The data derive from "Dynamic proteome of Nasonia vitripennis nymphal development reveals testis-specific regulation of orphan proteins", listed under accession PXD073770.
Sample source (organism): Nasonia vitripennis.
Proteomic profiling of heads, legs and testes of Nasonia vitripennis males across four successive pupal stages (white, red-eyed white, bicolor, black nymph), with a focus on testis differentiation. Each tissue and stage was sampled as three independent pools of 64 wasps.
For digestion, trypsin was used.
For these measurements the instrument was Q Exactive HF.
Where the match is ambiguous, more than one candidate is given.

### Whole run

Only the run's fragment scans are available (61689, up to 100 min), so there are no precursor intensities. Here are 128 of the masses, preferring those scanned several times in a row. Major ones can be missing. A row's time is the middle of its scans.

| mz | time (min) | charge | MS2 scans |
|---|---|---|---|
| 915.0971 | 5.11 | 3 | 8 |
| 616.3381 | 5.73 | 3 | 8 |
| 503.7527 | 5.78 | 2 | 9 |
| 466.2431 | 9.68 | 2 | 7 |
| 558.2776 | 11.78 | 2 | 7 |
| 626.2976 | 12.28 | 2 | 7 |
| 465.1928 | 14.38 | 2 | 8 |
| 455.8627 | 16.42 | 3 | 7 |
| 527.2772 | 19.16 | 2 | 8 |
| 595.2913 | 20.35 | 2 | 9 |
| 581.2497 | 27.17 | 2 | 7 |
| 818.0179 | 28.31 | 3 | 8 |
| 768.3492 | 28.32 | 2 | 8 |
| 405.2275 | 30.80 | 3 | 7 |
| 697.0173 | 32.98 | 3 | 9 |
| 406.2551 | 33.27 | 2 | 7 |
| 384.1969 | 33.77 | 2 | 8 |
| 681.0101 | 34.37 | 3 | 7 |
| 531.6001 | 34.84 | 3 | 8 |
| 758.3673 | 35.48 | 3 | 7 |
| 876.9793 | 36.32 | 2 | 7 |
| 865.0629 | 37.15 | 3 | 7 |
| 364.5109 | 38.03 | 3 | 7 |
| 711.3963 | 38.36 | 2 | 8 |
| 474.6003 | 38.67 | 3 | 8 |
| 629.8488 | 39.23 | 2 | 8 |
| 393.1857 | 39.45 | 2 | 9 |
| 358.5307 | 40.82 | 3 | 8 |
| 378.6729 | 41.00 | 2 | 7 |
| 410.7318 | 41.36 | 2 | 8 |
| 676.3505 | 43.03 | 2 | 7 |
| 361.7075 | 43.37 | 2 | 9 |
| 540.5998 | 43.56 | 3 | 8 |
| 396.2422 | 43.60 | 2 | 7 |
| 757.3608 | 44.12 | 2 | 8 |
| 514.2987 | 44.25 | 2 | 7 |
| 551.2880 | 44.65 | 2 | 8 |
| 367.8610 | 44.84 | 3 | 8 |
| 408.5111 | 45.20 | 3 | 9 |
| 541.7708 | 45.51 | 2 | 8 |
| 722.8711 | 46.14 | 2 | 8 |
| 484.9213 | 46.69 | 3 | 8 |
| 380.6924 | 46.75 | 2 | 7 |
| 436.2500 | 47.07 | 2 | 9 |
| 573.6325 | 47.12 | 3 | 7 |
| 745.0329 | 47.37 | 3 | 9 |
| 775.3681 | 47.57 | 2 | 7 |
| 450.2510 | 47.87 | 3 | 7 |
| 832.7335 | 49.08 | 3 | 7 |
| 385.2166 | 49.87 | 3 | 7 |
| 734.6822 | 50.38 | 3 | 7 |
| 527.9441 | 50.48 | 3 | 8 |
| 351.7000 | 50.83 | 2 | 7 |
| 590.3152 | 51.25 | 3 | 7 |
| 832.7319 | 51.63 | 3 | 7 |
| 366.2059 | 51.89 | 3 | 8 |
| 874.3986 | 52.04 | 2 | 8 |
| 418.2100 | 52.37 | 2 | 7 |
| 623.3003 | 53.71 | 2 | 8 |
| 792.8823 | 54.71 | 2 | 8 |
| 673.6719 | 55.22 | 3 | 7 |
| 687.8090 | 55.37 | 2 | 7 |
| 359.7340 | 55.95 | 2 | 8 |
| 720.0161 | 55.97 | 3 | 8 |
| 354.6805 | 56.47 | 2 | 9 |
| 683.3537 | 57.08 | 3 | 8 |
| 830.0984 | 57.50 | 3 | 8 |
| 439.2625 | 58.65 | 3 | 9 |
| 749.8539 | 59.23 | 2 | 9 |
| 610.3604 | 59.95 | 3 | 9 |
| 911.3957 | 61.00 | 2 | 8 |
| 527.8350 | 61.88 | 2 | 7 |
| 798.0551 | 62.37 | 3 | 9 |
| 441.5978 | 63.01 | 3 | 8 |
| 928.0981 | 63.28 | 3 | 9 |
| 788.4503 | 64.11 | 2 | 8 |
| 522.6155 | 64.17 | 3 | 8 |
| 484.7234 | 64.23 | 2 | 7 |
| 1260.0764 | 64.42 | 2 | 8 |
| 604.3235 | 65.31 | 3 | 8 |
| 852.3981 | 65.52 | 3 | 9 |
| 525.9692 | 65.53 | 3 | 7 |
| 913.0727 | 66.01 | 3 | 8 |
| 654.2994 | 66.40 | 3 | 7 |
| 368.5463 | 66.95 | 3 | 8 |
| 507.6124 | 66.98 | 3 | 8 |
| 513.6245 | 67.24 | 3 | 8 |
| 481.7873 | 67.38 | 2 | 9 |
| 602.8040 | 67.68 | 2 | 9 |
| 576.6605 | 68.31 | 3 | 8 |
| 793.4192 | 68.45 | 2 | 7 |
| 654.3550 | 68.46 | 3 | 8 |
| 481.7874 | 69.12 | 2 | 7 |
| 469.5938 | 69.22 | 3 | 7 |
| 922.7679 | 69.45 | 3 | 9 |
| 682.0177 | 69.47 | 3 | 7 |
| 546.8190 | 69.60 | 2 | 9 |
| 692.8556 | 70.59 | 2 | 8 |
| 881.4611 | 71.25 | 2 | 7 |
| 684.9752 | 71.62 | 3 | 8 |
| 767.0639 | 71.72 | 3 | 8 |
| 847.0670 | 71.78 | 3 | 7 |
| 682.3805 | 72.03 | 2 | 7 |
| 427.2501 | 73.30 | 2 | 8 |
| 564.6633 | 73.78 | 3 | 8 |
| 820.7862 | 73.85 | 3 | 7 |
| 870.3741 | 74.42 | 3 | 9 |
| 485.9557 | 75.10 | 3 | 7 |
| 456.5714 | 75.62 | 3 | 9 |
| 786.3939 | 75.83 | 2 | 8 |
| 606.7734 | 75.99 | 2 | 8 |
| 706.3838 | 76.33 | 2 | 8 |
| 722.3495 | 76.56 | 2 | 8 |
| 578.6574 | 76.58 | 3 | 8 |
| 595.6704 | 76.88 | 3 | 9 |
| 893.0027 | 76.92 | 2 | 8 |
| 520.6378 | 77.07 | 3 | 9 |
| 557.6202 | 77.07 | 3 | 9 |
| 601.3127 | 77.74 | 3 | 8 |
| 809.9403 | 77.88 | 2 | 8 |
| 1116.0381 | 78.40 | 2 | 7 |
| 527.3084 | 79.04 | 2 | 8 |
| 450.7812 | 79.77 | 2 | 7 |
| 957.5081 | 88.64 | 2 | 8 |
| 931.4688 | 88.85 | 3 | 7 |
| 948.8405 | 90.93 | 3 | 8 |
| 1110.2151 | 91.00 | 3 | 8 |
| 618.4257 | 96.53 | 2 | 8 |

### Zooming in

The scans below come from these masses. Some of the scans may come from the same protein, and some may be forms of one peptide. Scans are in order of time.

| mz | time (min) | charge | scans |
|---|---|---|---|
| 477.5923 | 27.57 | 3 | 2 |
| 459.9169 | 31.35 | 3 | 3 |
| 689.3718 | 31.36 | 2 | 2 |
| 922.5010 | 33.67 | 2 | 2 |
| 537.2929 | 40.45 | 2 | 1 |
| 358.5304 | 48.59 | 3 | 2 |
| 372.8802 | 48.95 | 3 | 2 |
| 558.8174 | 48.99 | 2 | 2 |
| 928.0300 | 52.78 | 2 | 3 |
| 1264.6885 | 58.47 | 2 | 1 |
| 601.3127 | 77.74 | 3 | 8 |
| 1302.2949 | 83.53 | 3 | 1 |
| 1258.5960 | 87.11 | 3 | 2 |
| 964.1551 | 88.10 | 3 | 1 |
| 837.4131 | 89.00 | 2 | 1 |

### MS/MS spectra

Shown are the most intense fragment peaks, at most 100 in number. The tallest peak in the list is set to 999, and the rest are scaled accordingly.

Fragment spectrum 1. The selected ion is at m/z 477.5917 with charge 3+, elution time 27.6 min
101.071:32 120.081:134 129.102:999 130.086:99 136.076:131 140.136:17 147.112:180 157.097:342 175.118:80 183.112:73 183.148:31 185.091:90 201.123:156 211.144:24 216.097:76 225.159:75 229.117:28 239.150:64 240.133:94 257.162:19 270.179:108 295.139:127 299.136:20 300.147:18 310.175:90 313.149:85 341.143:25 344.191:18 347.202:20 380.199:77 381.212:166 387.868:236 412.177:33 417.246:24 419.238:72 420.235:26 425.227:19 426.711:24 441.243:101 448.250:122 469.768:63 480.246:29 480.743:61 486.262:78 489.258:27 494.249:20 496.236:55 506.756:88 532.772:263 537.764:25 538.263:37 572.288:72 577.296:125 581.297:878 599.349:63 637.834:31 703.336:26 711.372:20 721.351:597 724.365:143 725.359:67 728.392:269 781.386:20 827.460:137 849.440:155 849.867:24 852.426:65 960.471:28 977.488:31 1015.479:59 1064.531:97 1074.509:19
Explained peaks: 147.112 y1; 310.175 y2; 381.212 y3; 496.236 y4; 721.351 y6; 849.440 y7; 425.227 y7²⁺; 977.488 y8; 489.258 y8²⁺; 1064.531 y9; 532.772 y9²⁺; 581.297 y10²⁺; 387.868 y10³⁺; 637.834 y11²⁺; 157.097 b2; 270.179 b3; 130.086 y1-NH3; 703.336 y6-H2O; 960.471 y8-NH3; 480.246 y8-H2O²⁺; 480.743 y8-NH3²⁺; 572.288 y10-H2O²⁺; 347.202 b7-NH3²⁺; 129.102 a2; 183.148 internal IP-CO; 185.091 internal PS; 211.144 internal IP; 216.097 internal SQ; 257.162 internal QK; 295.139 internal PSQ-H2O; 313.149 internal PSQ; 341.143 internal PQD; 344.191 internal SQK; 441.243 internal PSQK; 101.071 imm Q; 136.076 imm Y
First choice: GVIPSQKPQDAYK (99%)
Further peaks fit a co-eluting peptide: KVELPVDR, 2+, precursor 478.28. Ions: 175.118 y1; 486.262 y4; 599.349 y5; 728.392 y6; 827.460 y7

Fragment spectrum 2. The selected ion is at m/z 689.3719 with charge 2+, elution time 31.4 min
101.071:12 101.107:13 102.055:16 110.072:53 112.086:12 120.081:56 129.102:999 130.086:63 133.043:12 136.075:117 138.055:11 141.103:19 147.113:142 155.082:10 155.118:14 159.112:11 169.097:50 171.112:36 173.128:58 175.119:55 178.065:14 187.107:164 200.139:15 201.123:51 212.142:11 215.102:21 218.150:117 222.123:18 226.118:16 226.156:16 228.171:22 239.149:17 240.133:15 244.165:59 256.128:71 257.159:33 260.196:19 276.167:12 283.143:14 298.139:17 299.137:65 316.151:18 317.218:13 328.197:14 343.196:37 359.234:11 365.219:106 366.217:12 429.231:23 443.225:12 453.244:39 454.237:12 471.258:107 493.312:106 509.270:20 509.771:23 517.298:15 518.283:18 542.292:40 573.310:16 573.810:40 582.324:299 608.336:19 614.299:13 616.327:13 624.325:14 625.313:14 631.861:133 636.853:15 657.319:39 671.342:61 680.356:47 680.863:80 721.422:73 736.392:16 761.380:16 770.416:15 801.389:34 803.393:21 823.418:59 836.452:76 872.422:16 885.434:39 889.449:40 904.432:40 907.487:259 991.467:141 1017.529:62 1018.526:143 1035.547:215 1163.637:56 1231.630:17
Explained peaks: 147.113 y1; 218.150 y2; 365.219 y3; 493.312 y4; 608.336 y5; 721.422 y6; 836.452 y7; 907.487 y8; 1035.547 y9; 518.283 y9²⁺; 1163.637 y10; 582.324 y10²⁺; 631.861 y11²⁺; 215.102 b2; 343.196 b3; 471.258 b4; 542.292 b5; 657.319 b6; 885.434 b8; 443.225 b8²⁺; 1231.630 b11; 616.327 b11²⁺; 129.102 y1-H2O; 130.086 y1-NH3; 200.139 y2-H2O; 201.123 y2-NH3; 1017.529 y9-H2O; 1018.526 y9-NH3; 509.270 y9-H2O²⁺; 509.771 y9-NH3²⁺; 573.810 y10-NH3²⁺; 453.244 b4-H2O; 187.107 a2; 680.863 precursor-NH3²⁺; 228.171 internal VK; 257.159 internal KQ; 328.197 internal KQA; 101.071 imm Q; 101.107 imm K; 120.081 imm F
First choice: DVKQADLDKFAK (99%)

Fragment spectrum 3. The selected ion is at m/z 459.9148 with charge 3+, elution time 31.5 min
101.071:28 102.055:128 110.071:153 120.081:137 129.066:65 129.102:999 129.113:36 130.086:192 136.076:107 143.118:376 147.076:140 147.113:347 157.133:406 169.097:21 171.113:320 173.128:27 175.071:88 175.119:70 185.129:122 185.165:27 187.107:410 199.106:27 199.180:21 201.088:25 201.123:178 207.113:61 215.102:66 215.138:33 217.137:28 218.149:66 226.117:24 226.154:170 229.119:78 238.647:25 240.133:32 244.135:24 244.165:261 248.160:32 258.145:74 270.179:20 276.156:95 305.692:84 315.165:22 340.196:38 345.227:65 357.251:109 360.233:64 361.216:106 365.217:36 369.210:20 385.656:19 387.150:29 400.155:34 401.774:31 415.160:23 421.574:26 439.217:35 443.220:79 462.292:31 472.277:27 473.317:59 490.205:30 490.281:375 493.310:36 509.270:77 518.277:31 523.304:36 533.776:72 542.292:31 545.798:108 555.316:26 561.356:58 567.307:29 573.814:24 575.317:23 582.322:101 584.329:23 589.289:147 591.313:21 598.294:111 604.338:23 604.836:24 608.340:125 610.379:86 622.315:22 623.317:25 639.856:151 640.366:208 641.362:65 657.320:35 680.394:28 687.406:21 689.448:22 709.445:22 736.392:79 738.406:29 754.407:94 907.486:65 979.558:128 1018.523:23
The same neutral mass as scan 2, at another charge and at about the same time. Recurring here: scan 2's y1, y2, y3, y4, y5, y8, y9²⁺ and y10²⁺.
Explained peaks: 147.113 y1; 218.149 y2; 365.217 y3; 493.310 y4; 608.340 y5; 361.216 y6²⁺; 907.486 y8; 518.277 y9²⁺; 582.322 y10²⁺; 421.574 y11³⁺; 215.102 b2; 542.292 b5; 657.320 b6; 443.220 b8²⁺; 129.102 y1-H2O; 130.086 y1-NH3; 201.123 y2-NH3; 238.647 y4-NH3²⁺; 591.313 y5-NH3; 1018.523 y9-NH3; 509.270 y9-H2O²⁺; 573.814 y10-NH3²⁺; 187.107 a2; 101.071 imm Q; 120.081 imm F
First choice: DVKQADLDKFAK (90%)
Further peaks fit a co-eluting peptide: VAVEPKNPADLPK, 3+, precursor 459.93. Ions: 171.113 b2; 244.165 y2; 270.179 b3; 357.251 y3; 472.277 y4; 640.366 y6; 754.407 y7; 979.558 y9

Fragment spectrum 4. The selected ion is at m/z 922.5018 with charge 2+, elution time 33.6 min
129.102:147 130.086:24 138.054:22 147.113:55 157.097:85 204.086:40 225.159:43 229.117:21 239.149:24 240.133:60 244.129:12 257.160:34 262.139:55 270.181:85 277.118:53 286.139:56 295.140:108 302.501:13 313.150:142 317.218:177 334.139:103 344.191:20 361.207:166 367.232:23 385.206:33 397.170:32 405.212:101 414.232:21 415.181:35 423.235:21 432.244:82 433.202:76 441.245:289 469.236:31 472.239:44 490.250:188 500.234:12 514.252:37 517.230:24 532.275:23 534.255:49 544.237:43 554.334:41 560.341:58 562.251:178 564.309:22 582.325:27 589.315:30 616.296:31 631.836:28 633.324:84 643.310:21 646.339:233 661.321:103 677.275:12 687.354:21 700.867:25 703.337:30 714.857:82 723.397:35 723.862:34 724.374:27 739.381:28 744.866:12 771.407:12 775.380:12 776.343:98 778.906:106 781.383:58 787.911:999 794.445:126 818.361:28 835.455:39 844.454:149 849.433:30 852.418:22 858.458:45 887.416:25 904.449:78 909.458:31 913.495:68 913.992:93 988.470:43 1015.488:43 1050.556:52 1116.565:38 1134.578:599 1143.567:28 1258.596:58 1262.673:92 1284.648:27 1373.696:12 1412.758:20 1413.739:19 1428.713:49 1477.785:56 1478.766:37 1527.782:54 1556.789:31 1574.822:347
Relative to scan 1, the neutral mass is about 413.24 Da heavier. The peaks in common include scan 1's b2, b3 and y1. Moved by the same mass: that scan's y2 to 723.397 (y6 here), y3 to 794.445 (y7 here), y4 to 909.458 (y8 here), y6 to 1134.578 (y10 here), y7 to 1262.673 (y11 here).
Explained peaks: 147.113 y1; 317.218 y3; 432.244 y4; 560.341 y5; 723.397 y6; 794.445 y7; 909.458 y8; 1134.578 y10; 1262.673 y11; 631.836 y11²⁺; 739.381 y13²⁺; 1574.822 y14; 787.911 y14²⁺; 844.454 y15²⁺; 157.097 b2; 270.181 b3; 367.232 b4; 582.325 b6; 1050.556 b10; 1284.648 b12; 1412.758 b13; 1527.782 b14; 849.433 b16²⁺; 130.086 y1-NH3; 414.232 y4-H2O; 1116.565 y10-H2O; 1373.696 y12-NH3; 687.354 y12-NH3²⁺; 1556.789 y14-H2O; 778.906 y14-H2O²⁺; 835.455 y15-H2O²⁺; 564.309 b6-H2O; 129.102 a2; 913.495 precursor-H2O²⁺; 913.992 precursor-NH3²⁺; 244.129 internal KD; 257.160 internal QK; 286.139 internal DGL; 295.140 internal PSQ-H2O; 313.150 internal PSQ; 344.191 internal SQK; 441.245 internal PSQK; 703.337 internal PQDAYK
First choice: GVIPSQKPQDAYKDGLK (99%)

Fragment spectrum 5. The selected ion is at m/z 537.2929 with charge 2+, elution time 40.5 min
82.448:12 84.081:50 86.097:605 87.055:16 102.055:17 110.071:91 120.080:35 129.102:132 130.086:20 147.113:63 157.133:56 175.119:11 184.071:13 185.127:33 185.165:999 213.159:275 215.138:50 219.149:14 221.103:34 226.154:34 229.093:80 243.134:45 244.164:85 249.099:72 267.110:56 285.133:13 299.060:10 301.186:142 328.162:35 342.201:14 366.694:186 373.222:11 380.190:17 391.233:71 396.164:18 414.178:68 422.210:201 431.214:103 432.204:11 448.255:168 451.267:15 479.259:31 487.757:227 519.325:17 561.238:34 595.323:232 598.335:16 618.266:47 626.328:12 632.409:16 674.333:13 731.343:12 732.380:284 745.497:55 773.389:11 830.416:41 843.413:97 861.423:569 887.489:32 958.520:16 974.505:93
Explained peaks: 147.113 y1; 244.164 y2; 301.186 y3; 448.255 y4; 595.323 y5; 732.380 y6; 366.694 y6²⁺; 861.423 y7; 431.214 y7²⁺; 974.505 y8; 487.757 y8²⁺; 213.159 b2; 342.201 b3; 479.259 b4; 626.328 b5; 773.389 b6; 830.416 b7; 129.102 y1-H2O; 130.086 y1-NH3; 226.154 y2-H2O; 843.413 y7-H2O; 422.210 y7-H2O²⁺; 185.165 a2; 451.267 a4; 598.335 a5; 215.138 internal IE-CO; 243.134 internal IE; 249.099 internal EH-H2O; 267.110 internal EH; 285.133 internal HF; 380.190 internal IEH; 396.164 internal EHF-H2O; 414.178 internal EHF; 432.204 internal HFF; 84.081 imm K-NH3; 86.097 imm L/I; 102.055 imm E; 110.071 imm H; 120.080 imm F
First choice: VIEHFFGPK (99%)

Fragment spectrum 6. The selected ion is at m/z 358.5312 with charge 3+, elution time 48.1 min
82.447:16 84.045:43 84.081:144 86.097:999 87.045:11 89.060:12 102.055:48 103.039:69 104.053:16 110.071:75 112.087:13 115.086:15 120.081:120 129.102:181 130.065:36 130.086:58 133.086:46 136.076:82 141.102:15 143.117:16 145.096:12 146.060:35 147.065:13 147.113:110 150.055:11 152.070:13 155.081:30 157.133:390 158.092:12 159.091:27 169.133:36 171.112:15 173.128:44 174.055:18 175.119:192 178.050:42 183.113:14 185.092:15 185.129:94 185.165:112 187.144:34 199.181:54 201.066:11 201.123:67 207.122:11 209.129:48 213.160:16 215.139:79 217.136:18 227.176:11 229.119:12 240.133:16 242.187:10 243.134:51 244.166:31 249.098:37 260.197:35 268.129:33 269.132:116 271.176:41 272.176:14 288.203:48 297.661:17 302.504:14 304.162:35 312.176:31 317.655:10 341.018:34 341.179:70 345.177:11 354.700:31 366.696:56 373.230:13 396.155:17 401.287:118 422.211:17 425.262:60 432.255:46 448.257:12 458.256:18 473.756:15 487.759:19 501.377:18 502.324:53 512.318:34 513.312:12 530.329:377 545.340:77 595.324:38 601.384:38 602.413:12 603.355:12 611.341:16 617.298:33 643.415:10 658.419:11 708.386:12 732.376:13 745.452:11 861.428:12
The same neutral mass as scan 5, at another charge, but 8 min later. Recurring here: scan 5's y1, y2, y4, y5, y6, y6²⁺, y7 and y8²⁺.
Explained peaks: 147.113 y1; 244.166 y2; 448.257 y4; 595.324 y5; 732.376 y6; 366.696 y6²⁺; 861.428 y7; 487.759 y8²⁺; 213.160 b2; 240.133 b4²⁺; 129.102 y1-H2O; 130.086 y1-NH3; 422.211 y7-H2O²⁺; 185.165 a2; 84.045 imm E-H2O; 84.081 imm K-NH3; 86.097 imm L/I; 102.055 imm E; 110.071 imm H; 120.081 imm F
First choice: VIEHFFGPK (99%)

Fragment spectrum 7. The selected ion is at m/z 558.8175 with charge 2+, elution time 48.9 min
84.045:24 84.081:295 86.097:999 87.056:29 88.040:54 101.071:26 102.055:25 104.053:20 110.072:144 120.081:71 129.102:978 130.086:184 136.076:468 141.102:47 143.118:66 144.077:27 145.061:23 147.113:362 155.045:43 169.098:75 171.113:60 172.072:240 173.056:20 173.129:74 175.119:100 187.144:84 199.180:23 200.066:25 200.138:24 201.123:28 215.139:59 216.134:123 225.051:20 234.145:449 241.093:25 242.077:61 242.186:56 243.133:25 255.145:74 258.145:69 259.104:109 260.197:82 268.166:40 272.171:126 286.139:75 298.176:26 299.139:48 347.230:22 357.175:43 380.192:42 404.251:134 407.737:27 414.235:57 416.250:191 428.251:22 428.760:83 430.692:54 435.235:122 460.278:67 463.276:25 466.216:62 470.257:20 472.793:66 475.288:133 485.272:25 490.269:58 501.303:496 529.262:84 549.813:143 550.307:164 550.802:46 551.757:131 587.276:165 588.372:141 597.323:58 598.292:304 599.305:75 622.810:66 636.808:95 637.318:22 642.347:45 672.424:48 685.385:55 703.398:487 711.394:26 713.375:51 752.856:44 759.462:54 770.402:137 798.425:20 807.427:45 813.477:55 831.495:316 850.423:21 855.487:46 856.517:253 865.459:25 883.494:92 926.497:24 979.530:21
Explained peaks: 147.113 y1; 234.145 y2; 347.230 y3; 404.251 y4; 475.288 y5; 588.372 y6; 703.398 y7; 831.495 y8; 416.250 y8²⁺; 472.793 y9²⁺; 501.303 y10²⁺; 173.056 b2; 286.139 b3; 414.235 b4; 529.262 b5; 642.347 b6; 770.402 b8; 883.494 b9; 129.102 y1-H2O; 130.086 y1-NH3; 216.134 y2-H2O; 685.385 y7-H2O; 813.477 y8-H2O; 407.737 y8-NH3²⁺; 155.045 b2-H2O; 88.040 a1; 145.061 a2; 258.145 a3; 549.813 precursor-H2O²⁺; 550.307 precursor-NH3²⁺; 143.118 internal GL-CO; 171.113 internal GL; 173.129 internal LS-CO; 201.123 internal LS; 242.186 internal LK; 357.175 internal DLAG; 428.251 internal KDLA; 84.081 imm K-NH3; 86.097 imm L/I
First choice: DGLKDLAGLSK (99%)

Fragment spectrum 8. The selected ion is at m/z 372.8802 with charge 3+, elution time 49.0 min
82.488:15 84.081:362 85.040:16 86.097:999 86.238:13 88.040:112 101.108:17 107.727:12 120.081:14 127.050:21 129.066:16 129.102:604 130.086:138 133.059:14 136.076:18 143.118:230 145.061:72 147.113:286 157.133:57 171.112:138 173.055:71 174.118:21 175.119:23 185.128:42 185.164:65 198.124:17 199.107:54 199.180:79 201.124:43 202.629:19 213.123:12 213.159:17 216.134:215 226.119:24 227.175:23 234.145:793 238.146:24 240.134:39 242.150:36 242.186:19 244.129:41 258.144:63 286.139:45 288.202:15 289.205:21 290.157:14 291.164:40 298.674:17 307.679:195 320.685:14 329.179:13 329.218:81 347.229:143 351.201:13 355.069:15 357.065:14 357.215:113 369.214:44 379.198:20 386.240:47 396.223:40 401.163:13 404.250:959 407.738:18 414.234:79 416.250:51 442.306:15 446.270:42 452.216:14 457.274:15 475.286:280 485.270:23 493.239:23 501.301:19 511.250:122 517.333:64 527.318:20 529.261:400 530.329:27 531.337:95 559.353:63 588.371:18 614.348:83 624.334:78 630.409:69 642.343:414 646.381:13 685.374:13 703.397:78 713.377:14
The same neutral mass as scan 7, in a different charge state and at about the same time. Shared peaks include scan 7's y2, y3, y4, y5, y6, y7, y8²⁺ and y10²⁺.
Explained peaks: 147.113 y1; 234.145 y2; 347.229 y3; 174.118 y3²⁺; 404.250 y4; 202.629 y4²⁺; 475.286 y5; 238.146 y5²⁺; 588.371 y6; 703.397 y7; 416.250 y8²⁺; 501.301 y10²⁺; 173.055 b2; 286.139 b3; 414.234 b4; 529.261 b5; 642.343 b6; 713.377 b7; 129.102 y1-H2O; 130.086 y1-NH3; 216.134 y2-H2O; 329.218 y3-H2O; 386.240 y4-H2O; 457.274 y5-H2O; 407.738 y8-NH3²⁺; 396.223 b4-H2O; 199.107 b4-NH3²⁺; 511.250 b5-H2O; 624.334 b6-H2O; 88.040 a1; 145.061 a2; 258.144 a3; 614.348 a6; 129.066 internal AG; 143.118 internal GL-CO; 157.133 internal LA-CO; 171.112 internal GL; 185.128 internal LA; 201.124 internal LS; 242.150 internal LAG; 242.186 internal LK; 244.129 internal KD; 329.179 internal AGLS; 357.215 internal LKD; 84.081 imm K-NH3; 86.097 imm L/I; 101.108 imm K
First choice: DGLKDLAGLSK (99%)

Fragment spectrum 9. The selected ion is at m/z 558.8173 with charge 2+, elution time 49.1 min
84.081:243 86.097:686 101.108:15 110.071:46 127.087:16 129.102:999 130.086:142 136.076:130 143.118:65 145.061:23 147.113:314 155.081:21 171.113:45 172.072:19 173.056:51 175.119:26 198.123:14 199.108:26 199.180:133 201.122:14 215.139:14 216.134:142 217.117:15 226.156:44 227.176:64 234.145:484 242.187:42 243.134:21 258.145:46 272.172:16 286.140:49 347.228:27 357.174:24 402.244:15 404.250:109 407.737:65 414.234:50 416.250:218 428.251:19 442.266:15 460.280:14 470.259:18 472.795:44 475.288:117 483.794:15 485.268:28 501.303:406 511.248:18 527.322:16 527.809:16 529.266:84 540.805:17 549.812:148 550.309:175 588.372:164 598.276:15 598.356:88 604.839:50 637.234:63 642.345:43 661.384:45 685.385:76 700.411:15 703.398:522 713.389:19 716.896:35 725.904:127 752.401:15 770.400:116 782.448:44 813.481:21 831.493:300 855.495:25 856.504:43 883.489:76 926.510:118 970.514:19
Same precursor as scan 7 and at about the same time. The peaks in common include scan 7's y4, y5, y6, y7, y8, y8²⁺, y9²⁺ and y10²⁺.
Explained peaks: 147.113 y1; 234.145 y2; 347.228 y3; 404.250 y4; 475.288 y5; 588.372 y6; 703.398 y7; 831.493 y8; 416.250 y8²⁺; 472.795 y9²⁺; 501.303 y10²⁺; 173.056 b2; 286.140 b3; 414.234 b4; 529.266 b5; 642.345 b6; 713.389 b7; 770.400 b8; 883.489 b9; 970.514 b10; 129.102 y1-H2O; 130.086 y1-NH3; 216.134 y2-H2O; 217.117 y2-NH3; 685.385 y7-H2O; 813.481 y8-H2O; 407.737 y8-NH3²⁺; 511.248 b5-H2O; 752.401 b8-H2O; 145.061 a2; 258.145 a3; 855.495 a9; 549.812 precursor-H2O²⁺; 143.118 internal GL-CO; 171.113 internal GL; 201.122 internal LS; 242.187 internal LK; 357.174 internal DLAG; 428.251 internal KDLA; 84.081 imm K-NH3; 86.097 imm L/I; 101.108 imm K; 550.309 precursor-H2O²⁺ 13C
First choice: DGLKDLAGLSK (99%)

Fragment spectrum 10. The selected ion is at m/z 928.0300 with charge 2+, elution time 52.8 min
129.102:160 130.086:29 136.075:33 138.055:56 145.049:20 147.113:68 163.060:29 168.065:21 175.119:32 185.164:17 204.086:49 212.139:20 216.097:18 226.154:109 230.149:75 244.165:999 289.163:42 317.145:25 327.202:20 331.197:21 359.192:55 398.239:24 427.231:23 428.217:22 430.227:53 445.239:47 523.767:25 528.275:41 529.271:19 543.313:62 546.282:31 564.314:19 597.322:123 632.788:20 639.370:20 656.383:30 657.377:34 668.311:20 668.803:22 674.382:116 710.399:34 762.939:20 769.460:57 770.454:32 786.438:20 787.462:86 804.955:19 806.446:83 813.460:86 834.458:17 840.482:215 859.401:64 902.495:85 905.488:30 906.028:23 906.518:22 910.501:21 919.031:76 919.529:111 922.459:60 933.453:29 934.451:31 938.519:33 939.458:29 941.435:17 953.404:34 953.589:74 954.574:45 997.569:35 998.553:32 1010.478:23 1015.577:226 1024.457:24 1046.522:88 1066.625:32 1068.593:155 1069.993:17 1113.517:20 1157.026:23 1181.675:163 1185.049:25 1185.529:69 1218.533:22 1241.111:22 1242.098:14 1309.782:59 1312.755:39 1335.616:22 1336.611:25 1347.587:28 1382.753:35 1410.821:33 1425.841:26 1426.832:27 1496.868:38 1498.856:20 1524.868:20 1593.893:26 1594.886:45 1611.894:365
Explained peaks: 147.113 y1; 244.165 y2; 359.192 y3; 430.227 y4; 543.313 y5; 840.482 y8; 1068.593 y10; 1181.675 y11; 1309.782 y12; 1410.821 y13; 1524.868 y14; 762.939 y14²⁺; 813.460 y15²⁺; 230.149 b2; 331.197 b3; 445.239 b4; 546.282 b5; 674.382 b6; 787.462 b7; 902.495 b8; 1015.577 b9; 1312.755 b12; 1425.841 b13; 1496.868 b14; 1611.894 b15; 806.446 b15²⁺; 129.102 y1-H2O; 130.086 y1-NH3; 226.154 y2-H2O; 639.370 y6-NH3; 212.139 b2-H2O; 427.231 b4-H2O; 428.217 b4-NH3; 528.275 b5-H2O; 769.460 b7-H2O; 997.569 b9-H2O; 998.553 b9-NH3; 1593.893 b15-H2O; 919.031 precursor-H2O²⁺; 216.097 internal TN; 317.145 internal TNT; 597.322 internal PSILAD; 919.529 precursor-H2O²⁺ 13C; 1426.832 b13 13C; 1594.886 b15-H2O 13C
First choice: TKTNTKIDIPSILADPK (99%)

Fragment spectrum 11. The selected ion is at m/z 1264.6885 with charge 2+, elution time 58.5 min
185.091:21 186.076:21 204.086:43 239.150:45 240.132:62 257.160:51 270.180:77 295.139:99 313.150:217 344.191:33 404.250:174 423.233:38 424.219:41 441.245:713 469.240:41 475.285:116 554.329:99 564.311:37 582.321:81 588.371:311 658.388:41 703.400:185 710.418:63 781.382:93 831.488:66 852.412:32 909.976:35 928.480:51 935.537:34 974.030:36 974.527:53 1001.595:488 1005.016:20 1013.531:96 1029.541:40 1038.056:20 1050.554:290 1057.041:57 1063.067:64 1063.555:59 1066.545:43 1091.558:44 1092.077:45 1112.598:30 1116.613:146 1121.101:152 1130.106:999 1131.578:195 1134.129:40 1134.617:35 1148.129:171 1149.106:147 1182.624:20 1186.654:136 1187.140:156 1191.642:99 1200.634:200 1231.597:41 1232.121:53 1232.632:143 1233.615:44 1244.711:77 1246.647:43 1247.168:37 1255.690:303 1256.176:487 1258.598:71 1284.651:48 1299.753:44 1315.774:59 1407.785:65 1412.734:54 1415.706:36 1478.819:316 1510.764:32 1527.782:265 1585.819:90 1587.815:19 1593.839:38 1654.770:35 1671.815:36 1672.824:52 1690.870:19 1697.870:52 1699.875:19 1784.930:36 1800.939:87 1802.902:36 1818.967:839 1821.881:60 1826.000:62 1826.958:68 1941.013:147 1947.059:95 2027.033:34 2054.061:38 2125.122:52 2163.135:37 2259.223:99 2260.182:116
Against scan 4, the neutral mass is about 684.37 Da heavier. Recurring here: that scan's b3, b6, b10, b12, b13 and b14. Moved by the same mass, divided by the ion's charge: that scan's b16²⁺ to 1191.642 (b23²⁺ here), y1 to 831.488 (y8 here), y3 to 1001.595 (y10 here), y4 to 1116.613 (y11 here), y5 to 1244.711 (y12 here).
Explained peaks: 404.250 y4; 475.285 y5; 588.371 y6; 703.400 y7; 831.488 y8; 1001.595 y10; 1116.613 y11; 1244.711 y12; 1407.785 y13; 1478.819 y14; 1593.839 y15; 1818.967 y17; 909.976 y17²⁺; 1947.059 y18; 974.030 y18²⁺; 1038.056 y19²⁺; 2259.223 y21; 1130.106 y21²⁺; 1186.654 y22²⁺; 270.180 b3; 582.321 b6; 710.418 b7; 935.537 b9; 1050.554 b10; 1284.651 b12; 1412.734 b13; 1527.782 b14; 1697.870 b16; 1826.000 b17; 1941.013 b18; 2054.061 b19; 2125.122 b20; 1063.067 b20²⁺; 1091.558 b21²⁺; 1148.129 b22²⁺; 1191.642 b23²⁺; 1800.939 y17-H2O; 1029.541 y19-NH3²⁺; 1121.101 y21-H2O²⁺; 564.311 b6-H2O; 1510.764 b14-NH3; 1182.624 b23-H2O²⁺; 554.329 a6; 1255.690 precursor-H2O²⁺; 1256.176 precursor-NH3²⁺; 185.091 internal PS; 257.160 internal QK; 295.139 internal PSQ-H2O; 313.150 internal PSQ; 344.191 internal SQK; 441.245 internal PSQK; 469.240 internal KPQD; 974.527 y18²⁺ 13C
First choice: GVIPSQKPQDAYKDGLKDLAGLSK (99%)

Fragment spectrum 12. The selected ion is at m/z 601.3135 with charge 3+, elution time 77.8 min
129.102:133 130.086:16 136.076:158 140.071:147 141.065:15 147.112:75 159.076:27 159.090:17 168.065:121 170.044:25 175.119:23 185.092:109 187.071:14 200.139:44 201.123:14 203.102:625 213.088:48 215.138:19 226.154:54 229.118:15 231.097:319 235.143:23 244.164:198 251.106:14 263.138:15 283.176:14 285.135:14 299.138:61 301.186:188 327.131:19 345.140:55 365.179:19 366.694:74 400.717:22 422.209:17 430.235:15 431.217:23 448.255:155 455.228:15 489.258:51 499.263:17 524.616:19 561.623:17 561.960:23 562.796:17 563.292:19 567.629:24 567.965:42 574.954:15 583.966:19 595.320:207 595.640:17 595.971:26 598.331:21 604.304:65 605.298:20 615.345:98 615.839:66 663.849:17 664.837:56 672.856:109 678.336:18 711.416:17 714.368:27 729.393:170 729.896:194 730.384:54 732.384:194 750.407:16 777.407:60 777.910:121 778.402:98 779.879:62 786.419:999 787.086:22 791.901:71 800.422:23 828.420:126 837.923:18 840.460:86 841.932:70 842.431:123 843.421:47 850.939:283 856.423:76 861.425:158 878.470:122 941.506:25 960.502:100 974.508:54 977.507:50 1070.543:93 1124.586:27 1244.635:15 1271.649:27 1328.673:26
Relative to scan 6, this peptide measures about 728.35 Da heavier. Shared peaks include that scan's y1, y2, y4, y5, y6, y6²⁺ and y7. Shifted by that mass, divided by the ion's charge: scan 6's b2 to 941.506 (b8 here), b4²⁺ to 604.304 (b10²⁺ here).
Explained peaks: 147.112 y1; 244.164 y2; 301.186 y3; 448.255 y4; 595.320 y5; 732.384 y6; 366.694 y6²⁺; 861.425 y7; 431.217 y7²⁺; 974.508 y8; 615.345 y10²⁺; 672.856 y11²⁺; 729.393 y12²⁺; 786.419 y13²⁺; 524.616 y13³⁺; 850.939 y14²⁺; 567.629 y14³⁺; 231.097 b2; 345.140 b3; 365.179 b6²⁺; 828.420 b7; 941.506 b8; 1070.543 b9; 604.304 b10²⁺; 779.879 b13²⁺; 129.102 y1-H2O; 130.086 y1-NH3; 226.154 y2-H2O; 283.176 y3-H2O; 843.421 y7-H2O; 422.209 y7-H2O²⁺; 663.849 y11-H2O²⁺; 777.407 y13-H2O²⁺; 777.910 y13-NH3²⁺; 841.932 y14-H2O²⁺; 842.431 y14-NH3²⁺; 213.088 b2-H2O; 327.131 b3-H2O; 203.102 a2; 800.422 a7; 595.640 precursor-NH3³⁺; 201.123 internal LD-CO; 229.118 internal LD; 285.135 internal HF; 499.263 internal NLDR; 567.965 y14³⁺ 13C; 595.971 precursor-NH3³⁺ 13C; 729.896 y12²⁺ 13C
First choice: TENLDRVIEHFFGPK (99%)

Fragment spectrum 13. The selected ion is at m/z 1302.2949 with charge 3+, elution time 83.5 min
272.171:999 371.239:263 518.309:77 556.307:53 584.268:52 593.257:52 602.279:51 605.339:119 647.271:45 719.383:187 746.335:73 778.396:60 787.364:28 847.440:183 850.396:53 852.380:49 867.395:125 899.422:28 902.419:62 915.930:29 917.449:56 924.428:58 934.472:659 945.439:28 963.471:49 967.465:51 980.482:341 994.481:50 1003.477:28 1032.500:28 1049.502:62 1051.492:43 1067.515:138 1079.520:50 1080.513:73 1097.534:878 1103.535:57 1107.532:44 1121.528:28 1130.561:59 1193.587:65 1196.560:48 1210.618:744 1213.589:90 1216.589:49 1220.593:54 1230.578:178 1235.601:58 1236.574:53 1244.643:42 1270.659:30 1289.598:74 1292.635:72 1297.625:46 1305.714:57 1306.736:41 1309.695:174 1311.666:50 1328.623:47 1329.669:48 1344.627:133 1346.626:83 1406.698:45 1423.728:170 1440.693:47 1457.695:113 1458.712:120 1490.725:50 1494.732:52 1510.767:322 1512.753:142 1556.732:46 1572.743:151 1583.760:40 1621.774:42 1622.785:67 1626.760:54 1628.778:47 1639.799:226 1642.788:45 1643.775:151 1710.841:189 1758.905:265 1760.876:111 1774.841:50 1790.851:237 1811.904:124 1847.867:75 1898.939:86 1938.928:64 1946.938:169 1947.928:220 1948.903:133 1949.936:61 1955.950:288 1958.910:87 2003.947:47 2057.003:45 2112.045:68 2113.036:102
Explained peaks: 272.171 y2; 371.239 y3; 518.309 y4; 605.339 y5; 719.383 y6; 847.440 y7; 934.472 y8; 1097.534 y9; 1210.618 y10; 1309.695 y11; 1423.728 y12; 1510.767 y13; 1639.799 y14; 1710.841 y15; 1811.904 y16; 1898.939 y17; 1955.950 y18; 2112.045 y20; 867.395 b7; 980.482 b8; 1067.515 b9; 1230.578 b10; 1344.627 b11; 1457.695 b12; 1572.743 b13; 1643.775 b14; 1790.851 b15; 1847.867 b16; 924.428 b16²⁺; 1946.938 b17; 2003.947 b18; 1196.560 b22²⁺; 1346.626 b25²⁺; 917.449 y8-NH3; 1079.520 y9-H2O; 1080.513 y9-NH3; 1193.587 y10-NH3; 1406.698 y12-NH3; 1621.774 y14-H2O; 1622.785 y14-NH3; 1938.928 y18-NH3; 1121.528 y21-NH3²⁺; 1049.502 b9-H2O; 1440.693 b12-NH3; 1626.760 b14-NH3; 915.930 b16-NH3²⁺; 1947.928 b17 13C; 2113.036 y20 13C
First choice: KFSFNNEISYNLDAFGVGSTAESNVIYSQNSFVPR isolated at M+3 (99%)

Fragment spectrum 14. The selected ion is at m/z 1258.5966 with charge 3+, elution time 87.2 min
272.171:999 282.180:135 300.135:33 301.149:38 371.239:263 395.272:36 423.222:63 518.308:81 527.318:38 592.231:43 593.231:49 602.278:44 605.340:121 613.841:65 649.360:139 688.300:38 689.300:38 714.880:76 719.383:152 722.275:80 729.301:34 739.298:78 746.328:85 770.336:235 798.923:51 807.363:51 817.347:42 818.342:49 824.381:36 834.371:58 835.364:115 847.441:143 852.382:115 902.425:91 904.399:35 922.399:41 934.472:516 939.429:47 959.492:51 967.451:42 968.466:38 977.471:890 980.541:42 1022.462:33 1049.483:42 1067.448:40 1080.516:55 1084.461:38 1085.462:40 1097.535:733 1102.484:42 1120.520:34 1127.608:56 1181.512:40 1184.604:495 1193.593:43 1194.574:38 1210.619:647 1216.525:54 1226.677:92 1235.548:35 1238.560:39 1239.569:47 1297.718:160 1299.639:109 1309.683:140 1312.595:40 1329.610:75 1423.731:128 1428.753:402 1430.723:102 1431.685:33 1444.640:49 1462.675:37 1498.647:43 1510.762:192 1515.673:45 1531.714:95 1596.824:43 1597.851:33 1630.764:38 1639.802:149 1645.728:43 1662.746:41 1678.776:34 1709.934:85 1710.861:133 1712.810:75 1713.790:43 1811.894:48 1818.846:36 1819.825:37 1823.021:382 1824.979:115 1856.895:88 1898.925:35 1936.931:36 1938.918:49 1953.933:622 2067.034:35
Explained peaks: 272.171 y2; 371.239 y3; 518.308 y4; 605.340 y5; 719.383 y6; 847.441 y7; 934.472 y8; 1097.535 y9; 1210.619 y10; 1309.683 y11; 1423.731 y12; 1510.762 y13; 1639.802 y14; 1811.894 y16; 1898.925 y17; 739.298 b6; 852.382 b7; 939.429 b8; 1102.484 b9; 1216.525 b10; 1329.610 b11; 1444.640 b12; 1515.673 b13; 1662.746 b14; 1818.846 b16; 1080.516 y9-NH3; 1193.593 y10-NH3; 1938.918 y18-NH3; 1630.764 y30-H2O²⁺; 593.231 b5-NH3; 722.275 b6-NH3; 834.371 b7-H2O; 835.364 b7-NH3; 922.399 b8-NH3; 1085.462 b9-NH3; 1312.595 b11-NH3; 1498.647 b13-NH3; 1645.728 b14-NH3; 301.149 internal SNV
First choice: FSFNNEISYNLDAFGVGSTAESNVIYSQNSFVPR (99%)

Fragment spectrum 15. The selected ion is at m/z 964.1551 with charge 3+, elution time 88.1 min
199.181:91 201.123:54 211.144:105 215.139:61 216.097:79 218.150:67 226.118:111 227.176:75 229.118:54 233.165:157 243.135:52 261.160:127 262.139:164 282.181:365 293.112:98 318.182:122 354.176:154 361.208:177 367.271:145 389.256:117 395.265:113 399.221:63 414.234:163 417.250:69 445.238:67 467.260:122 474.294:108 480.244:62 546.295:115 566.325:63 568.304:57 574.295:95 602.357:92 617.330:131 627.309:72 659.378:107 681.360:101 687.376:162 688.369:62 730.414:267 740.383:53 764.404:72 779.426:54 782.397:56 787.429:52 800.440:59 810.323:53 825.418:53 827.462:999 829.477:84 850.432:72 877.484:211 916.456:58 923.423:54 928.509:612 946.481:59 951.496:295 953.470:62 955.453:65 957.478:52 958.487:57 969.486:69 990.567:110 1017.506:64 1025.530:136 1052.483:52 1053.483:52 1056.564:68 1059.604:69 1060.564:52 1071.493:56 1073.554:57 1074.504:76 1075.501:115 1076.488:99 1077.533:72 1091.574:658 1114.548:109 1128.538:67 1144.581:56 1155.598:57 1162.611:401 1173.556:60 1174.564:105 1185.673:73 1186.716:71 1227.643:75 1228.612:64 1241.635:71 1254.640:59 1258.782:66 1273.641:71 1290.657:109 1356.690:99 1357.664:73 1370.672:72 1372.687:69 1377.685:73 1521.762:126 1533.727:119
Explained peaks: 262.139 y2; 361.208 y3; 474.294 y4; 602.357 y5; 827.462 y7; 414.234 y7²⁺; 928.509 y8; 1091.574 y9; 1162.611 y10; 1290.657 y11; 1521.762 y14; 261.160 b2; 318.182 b3; 417.250 b4; 546.295 b5; 659.378 b6; 730.414 b7; 877.484 b8; 990.567 b9; 1073.554 y9-H2O; 1273.641 y11-NH3; 1228.612 y22-H2O²⁺; 233.165 a2; 389.256 a4; 958.487 precursor-NH3³⁺; 201.123 internal LS; 215.139 internal EL-CO; 216.097 internal SQ; 226.118 internal PQ; 229.118 internal VE; 243.135 internal EL; 293.112 internal YE; 354.176 internal PQQ; 399.221 internal GVEL; 467.260 internal PQQI; 681.360 internal PQQIVD
First choice: LFGVELAFLSYEGSSQAYTPQQIVDK (99%)

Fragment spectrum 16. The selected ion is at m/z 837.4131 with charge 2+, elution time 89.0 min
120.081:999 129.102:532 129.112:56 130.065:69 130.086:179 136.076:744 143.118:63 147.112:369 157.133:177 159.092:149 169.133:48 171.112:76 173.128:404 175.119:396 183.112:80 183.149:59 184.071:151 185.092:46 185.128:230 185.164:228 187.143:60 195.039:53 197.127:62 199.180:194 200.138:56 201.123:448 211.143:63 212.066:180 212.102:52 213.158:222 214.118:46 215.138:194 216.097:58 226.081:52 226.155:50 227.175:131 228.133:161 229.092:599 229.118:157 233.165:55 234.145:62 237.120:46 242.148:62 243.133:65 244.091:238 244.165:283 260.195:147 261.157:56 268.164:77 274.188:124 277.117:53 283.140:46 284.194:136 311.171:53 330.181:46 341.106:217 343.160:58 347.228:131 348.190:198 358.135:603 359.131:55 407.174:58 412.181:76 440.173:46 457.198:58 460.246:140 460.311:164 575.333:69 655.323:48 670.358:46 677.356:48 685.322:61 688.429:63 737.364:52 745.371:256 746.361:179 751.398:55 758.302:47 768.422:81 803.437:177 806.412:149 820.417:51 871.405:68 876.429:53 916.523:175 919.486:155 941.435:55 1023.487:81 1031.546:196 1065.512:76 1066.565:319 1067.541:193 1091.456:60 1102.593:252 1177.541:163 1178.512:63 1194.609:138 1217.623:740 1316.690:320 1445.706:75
Explained peaks: 147.112 y1; 260.195 y2; 347.228 y3; 460.311 y4; 575.333 y5; 688.429 y6; 803.437 y7; 916.523 y8; 1031.546 y9; 1102.593 y10; 1217.623 y11; 1316.690 y12; 229.092 b2; 358.135 b3; 457.198 b4; 758.302 b7; 129.102 y1-H2O; 130.086 y1-NH3; 212.066 b2-NH3; 341.106 b3-NH3; 440.173 b4-NH3; 343.160 internal NEV
First choice: NNEVDADLDLDLSIK (99%)

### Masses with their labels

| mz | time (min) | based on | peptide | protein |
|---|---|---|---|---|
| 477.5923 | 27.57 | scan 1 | GVIPSQKPQDAYK | Apolipophorins (A0A7M7G5E8) |
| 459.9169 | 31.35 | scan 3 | DVKQADLDKFAK | Apolipophorins (A0A7M7G5E8) |
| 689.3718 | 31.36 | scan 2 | DVKQADLDKFAK | Apolipophorins (A0A7M7G5E8) |
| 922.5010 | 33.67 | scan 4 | GVIPSQKPQDAYKDGLK | Apolipophorins (A0A7M7G5E8) |
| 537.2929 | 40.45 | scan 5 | VIEHFFGPK | Apolipophorins (A0A7M7G5E8) |
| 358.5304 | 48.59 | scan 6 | VIEHFFGPK | Apolipophorins (A0A7M7G5E8) |
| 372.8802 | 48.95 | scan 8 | DGLKDLAGLSK | Apolipophorins (A0A7M7G5E8) |
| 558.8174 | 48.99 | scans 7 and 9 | DGLKDLAGLSK | Apolipophorins (A0A7M7G5E8) |
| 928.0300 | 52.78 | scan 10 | TKTNTKIDIPSILADPK | Apolipophorins (A0A7M7G5E8) |
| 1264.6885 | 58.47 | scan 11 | GVIPSQKPQDAYKDGLKDLAGLSK | Apolipophorins (A0A7M7G5E8) |
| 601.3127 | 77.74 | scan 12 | TENLDRVIEHFFGPK | Apolipophorins (A0A7M7G5E8) |
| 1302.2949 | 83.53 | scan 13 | KFSFNNEISYNLDAFGVGSTAESNVIYSQNSFVPR isolated at M+3 | Apolipophorins (A0A7M7G5E8) |
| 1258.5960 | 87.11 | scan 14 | FSFNNEISYNLDAFGVGSTAESNVIYSQNSFVPR | Apolipophorins (A0A7M7G5E8) |
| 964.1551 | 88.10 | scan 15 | LFGVELAFLSYEGSSQAYTPQQIVDK | Apolipophorins (A0A7M7G5E8) |
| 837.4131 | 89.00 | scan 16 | NNEVDADLDLDLSIK | Apolipophorins (A0A7M7G5E8) |

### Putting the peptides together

- Scans 1, 2, 3, 4, 5, 6, 7, 8, 9, 10, 11, 12, 13, 14, 15 and 16: 12 peptides of Apolipophorins (100120378, A0A7M7G5E8). These scans cover residues 608-642, 666-704, 719-730, 736-776 and 828-844 of its 3385 residues.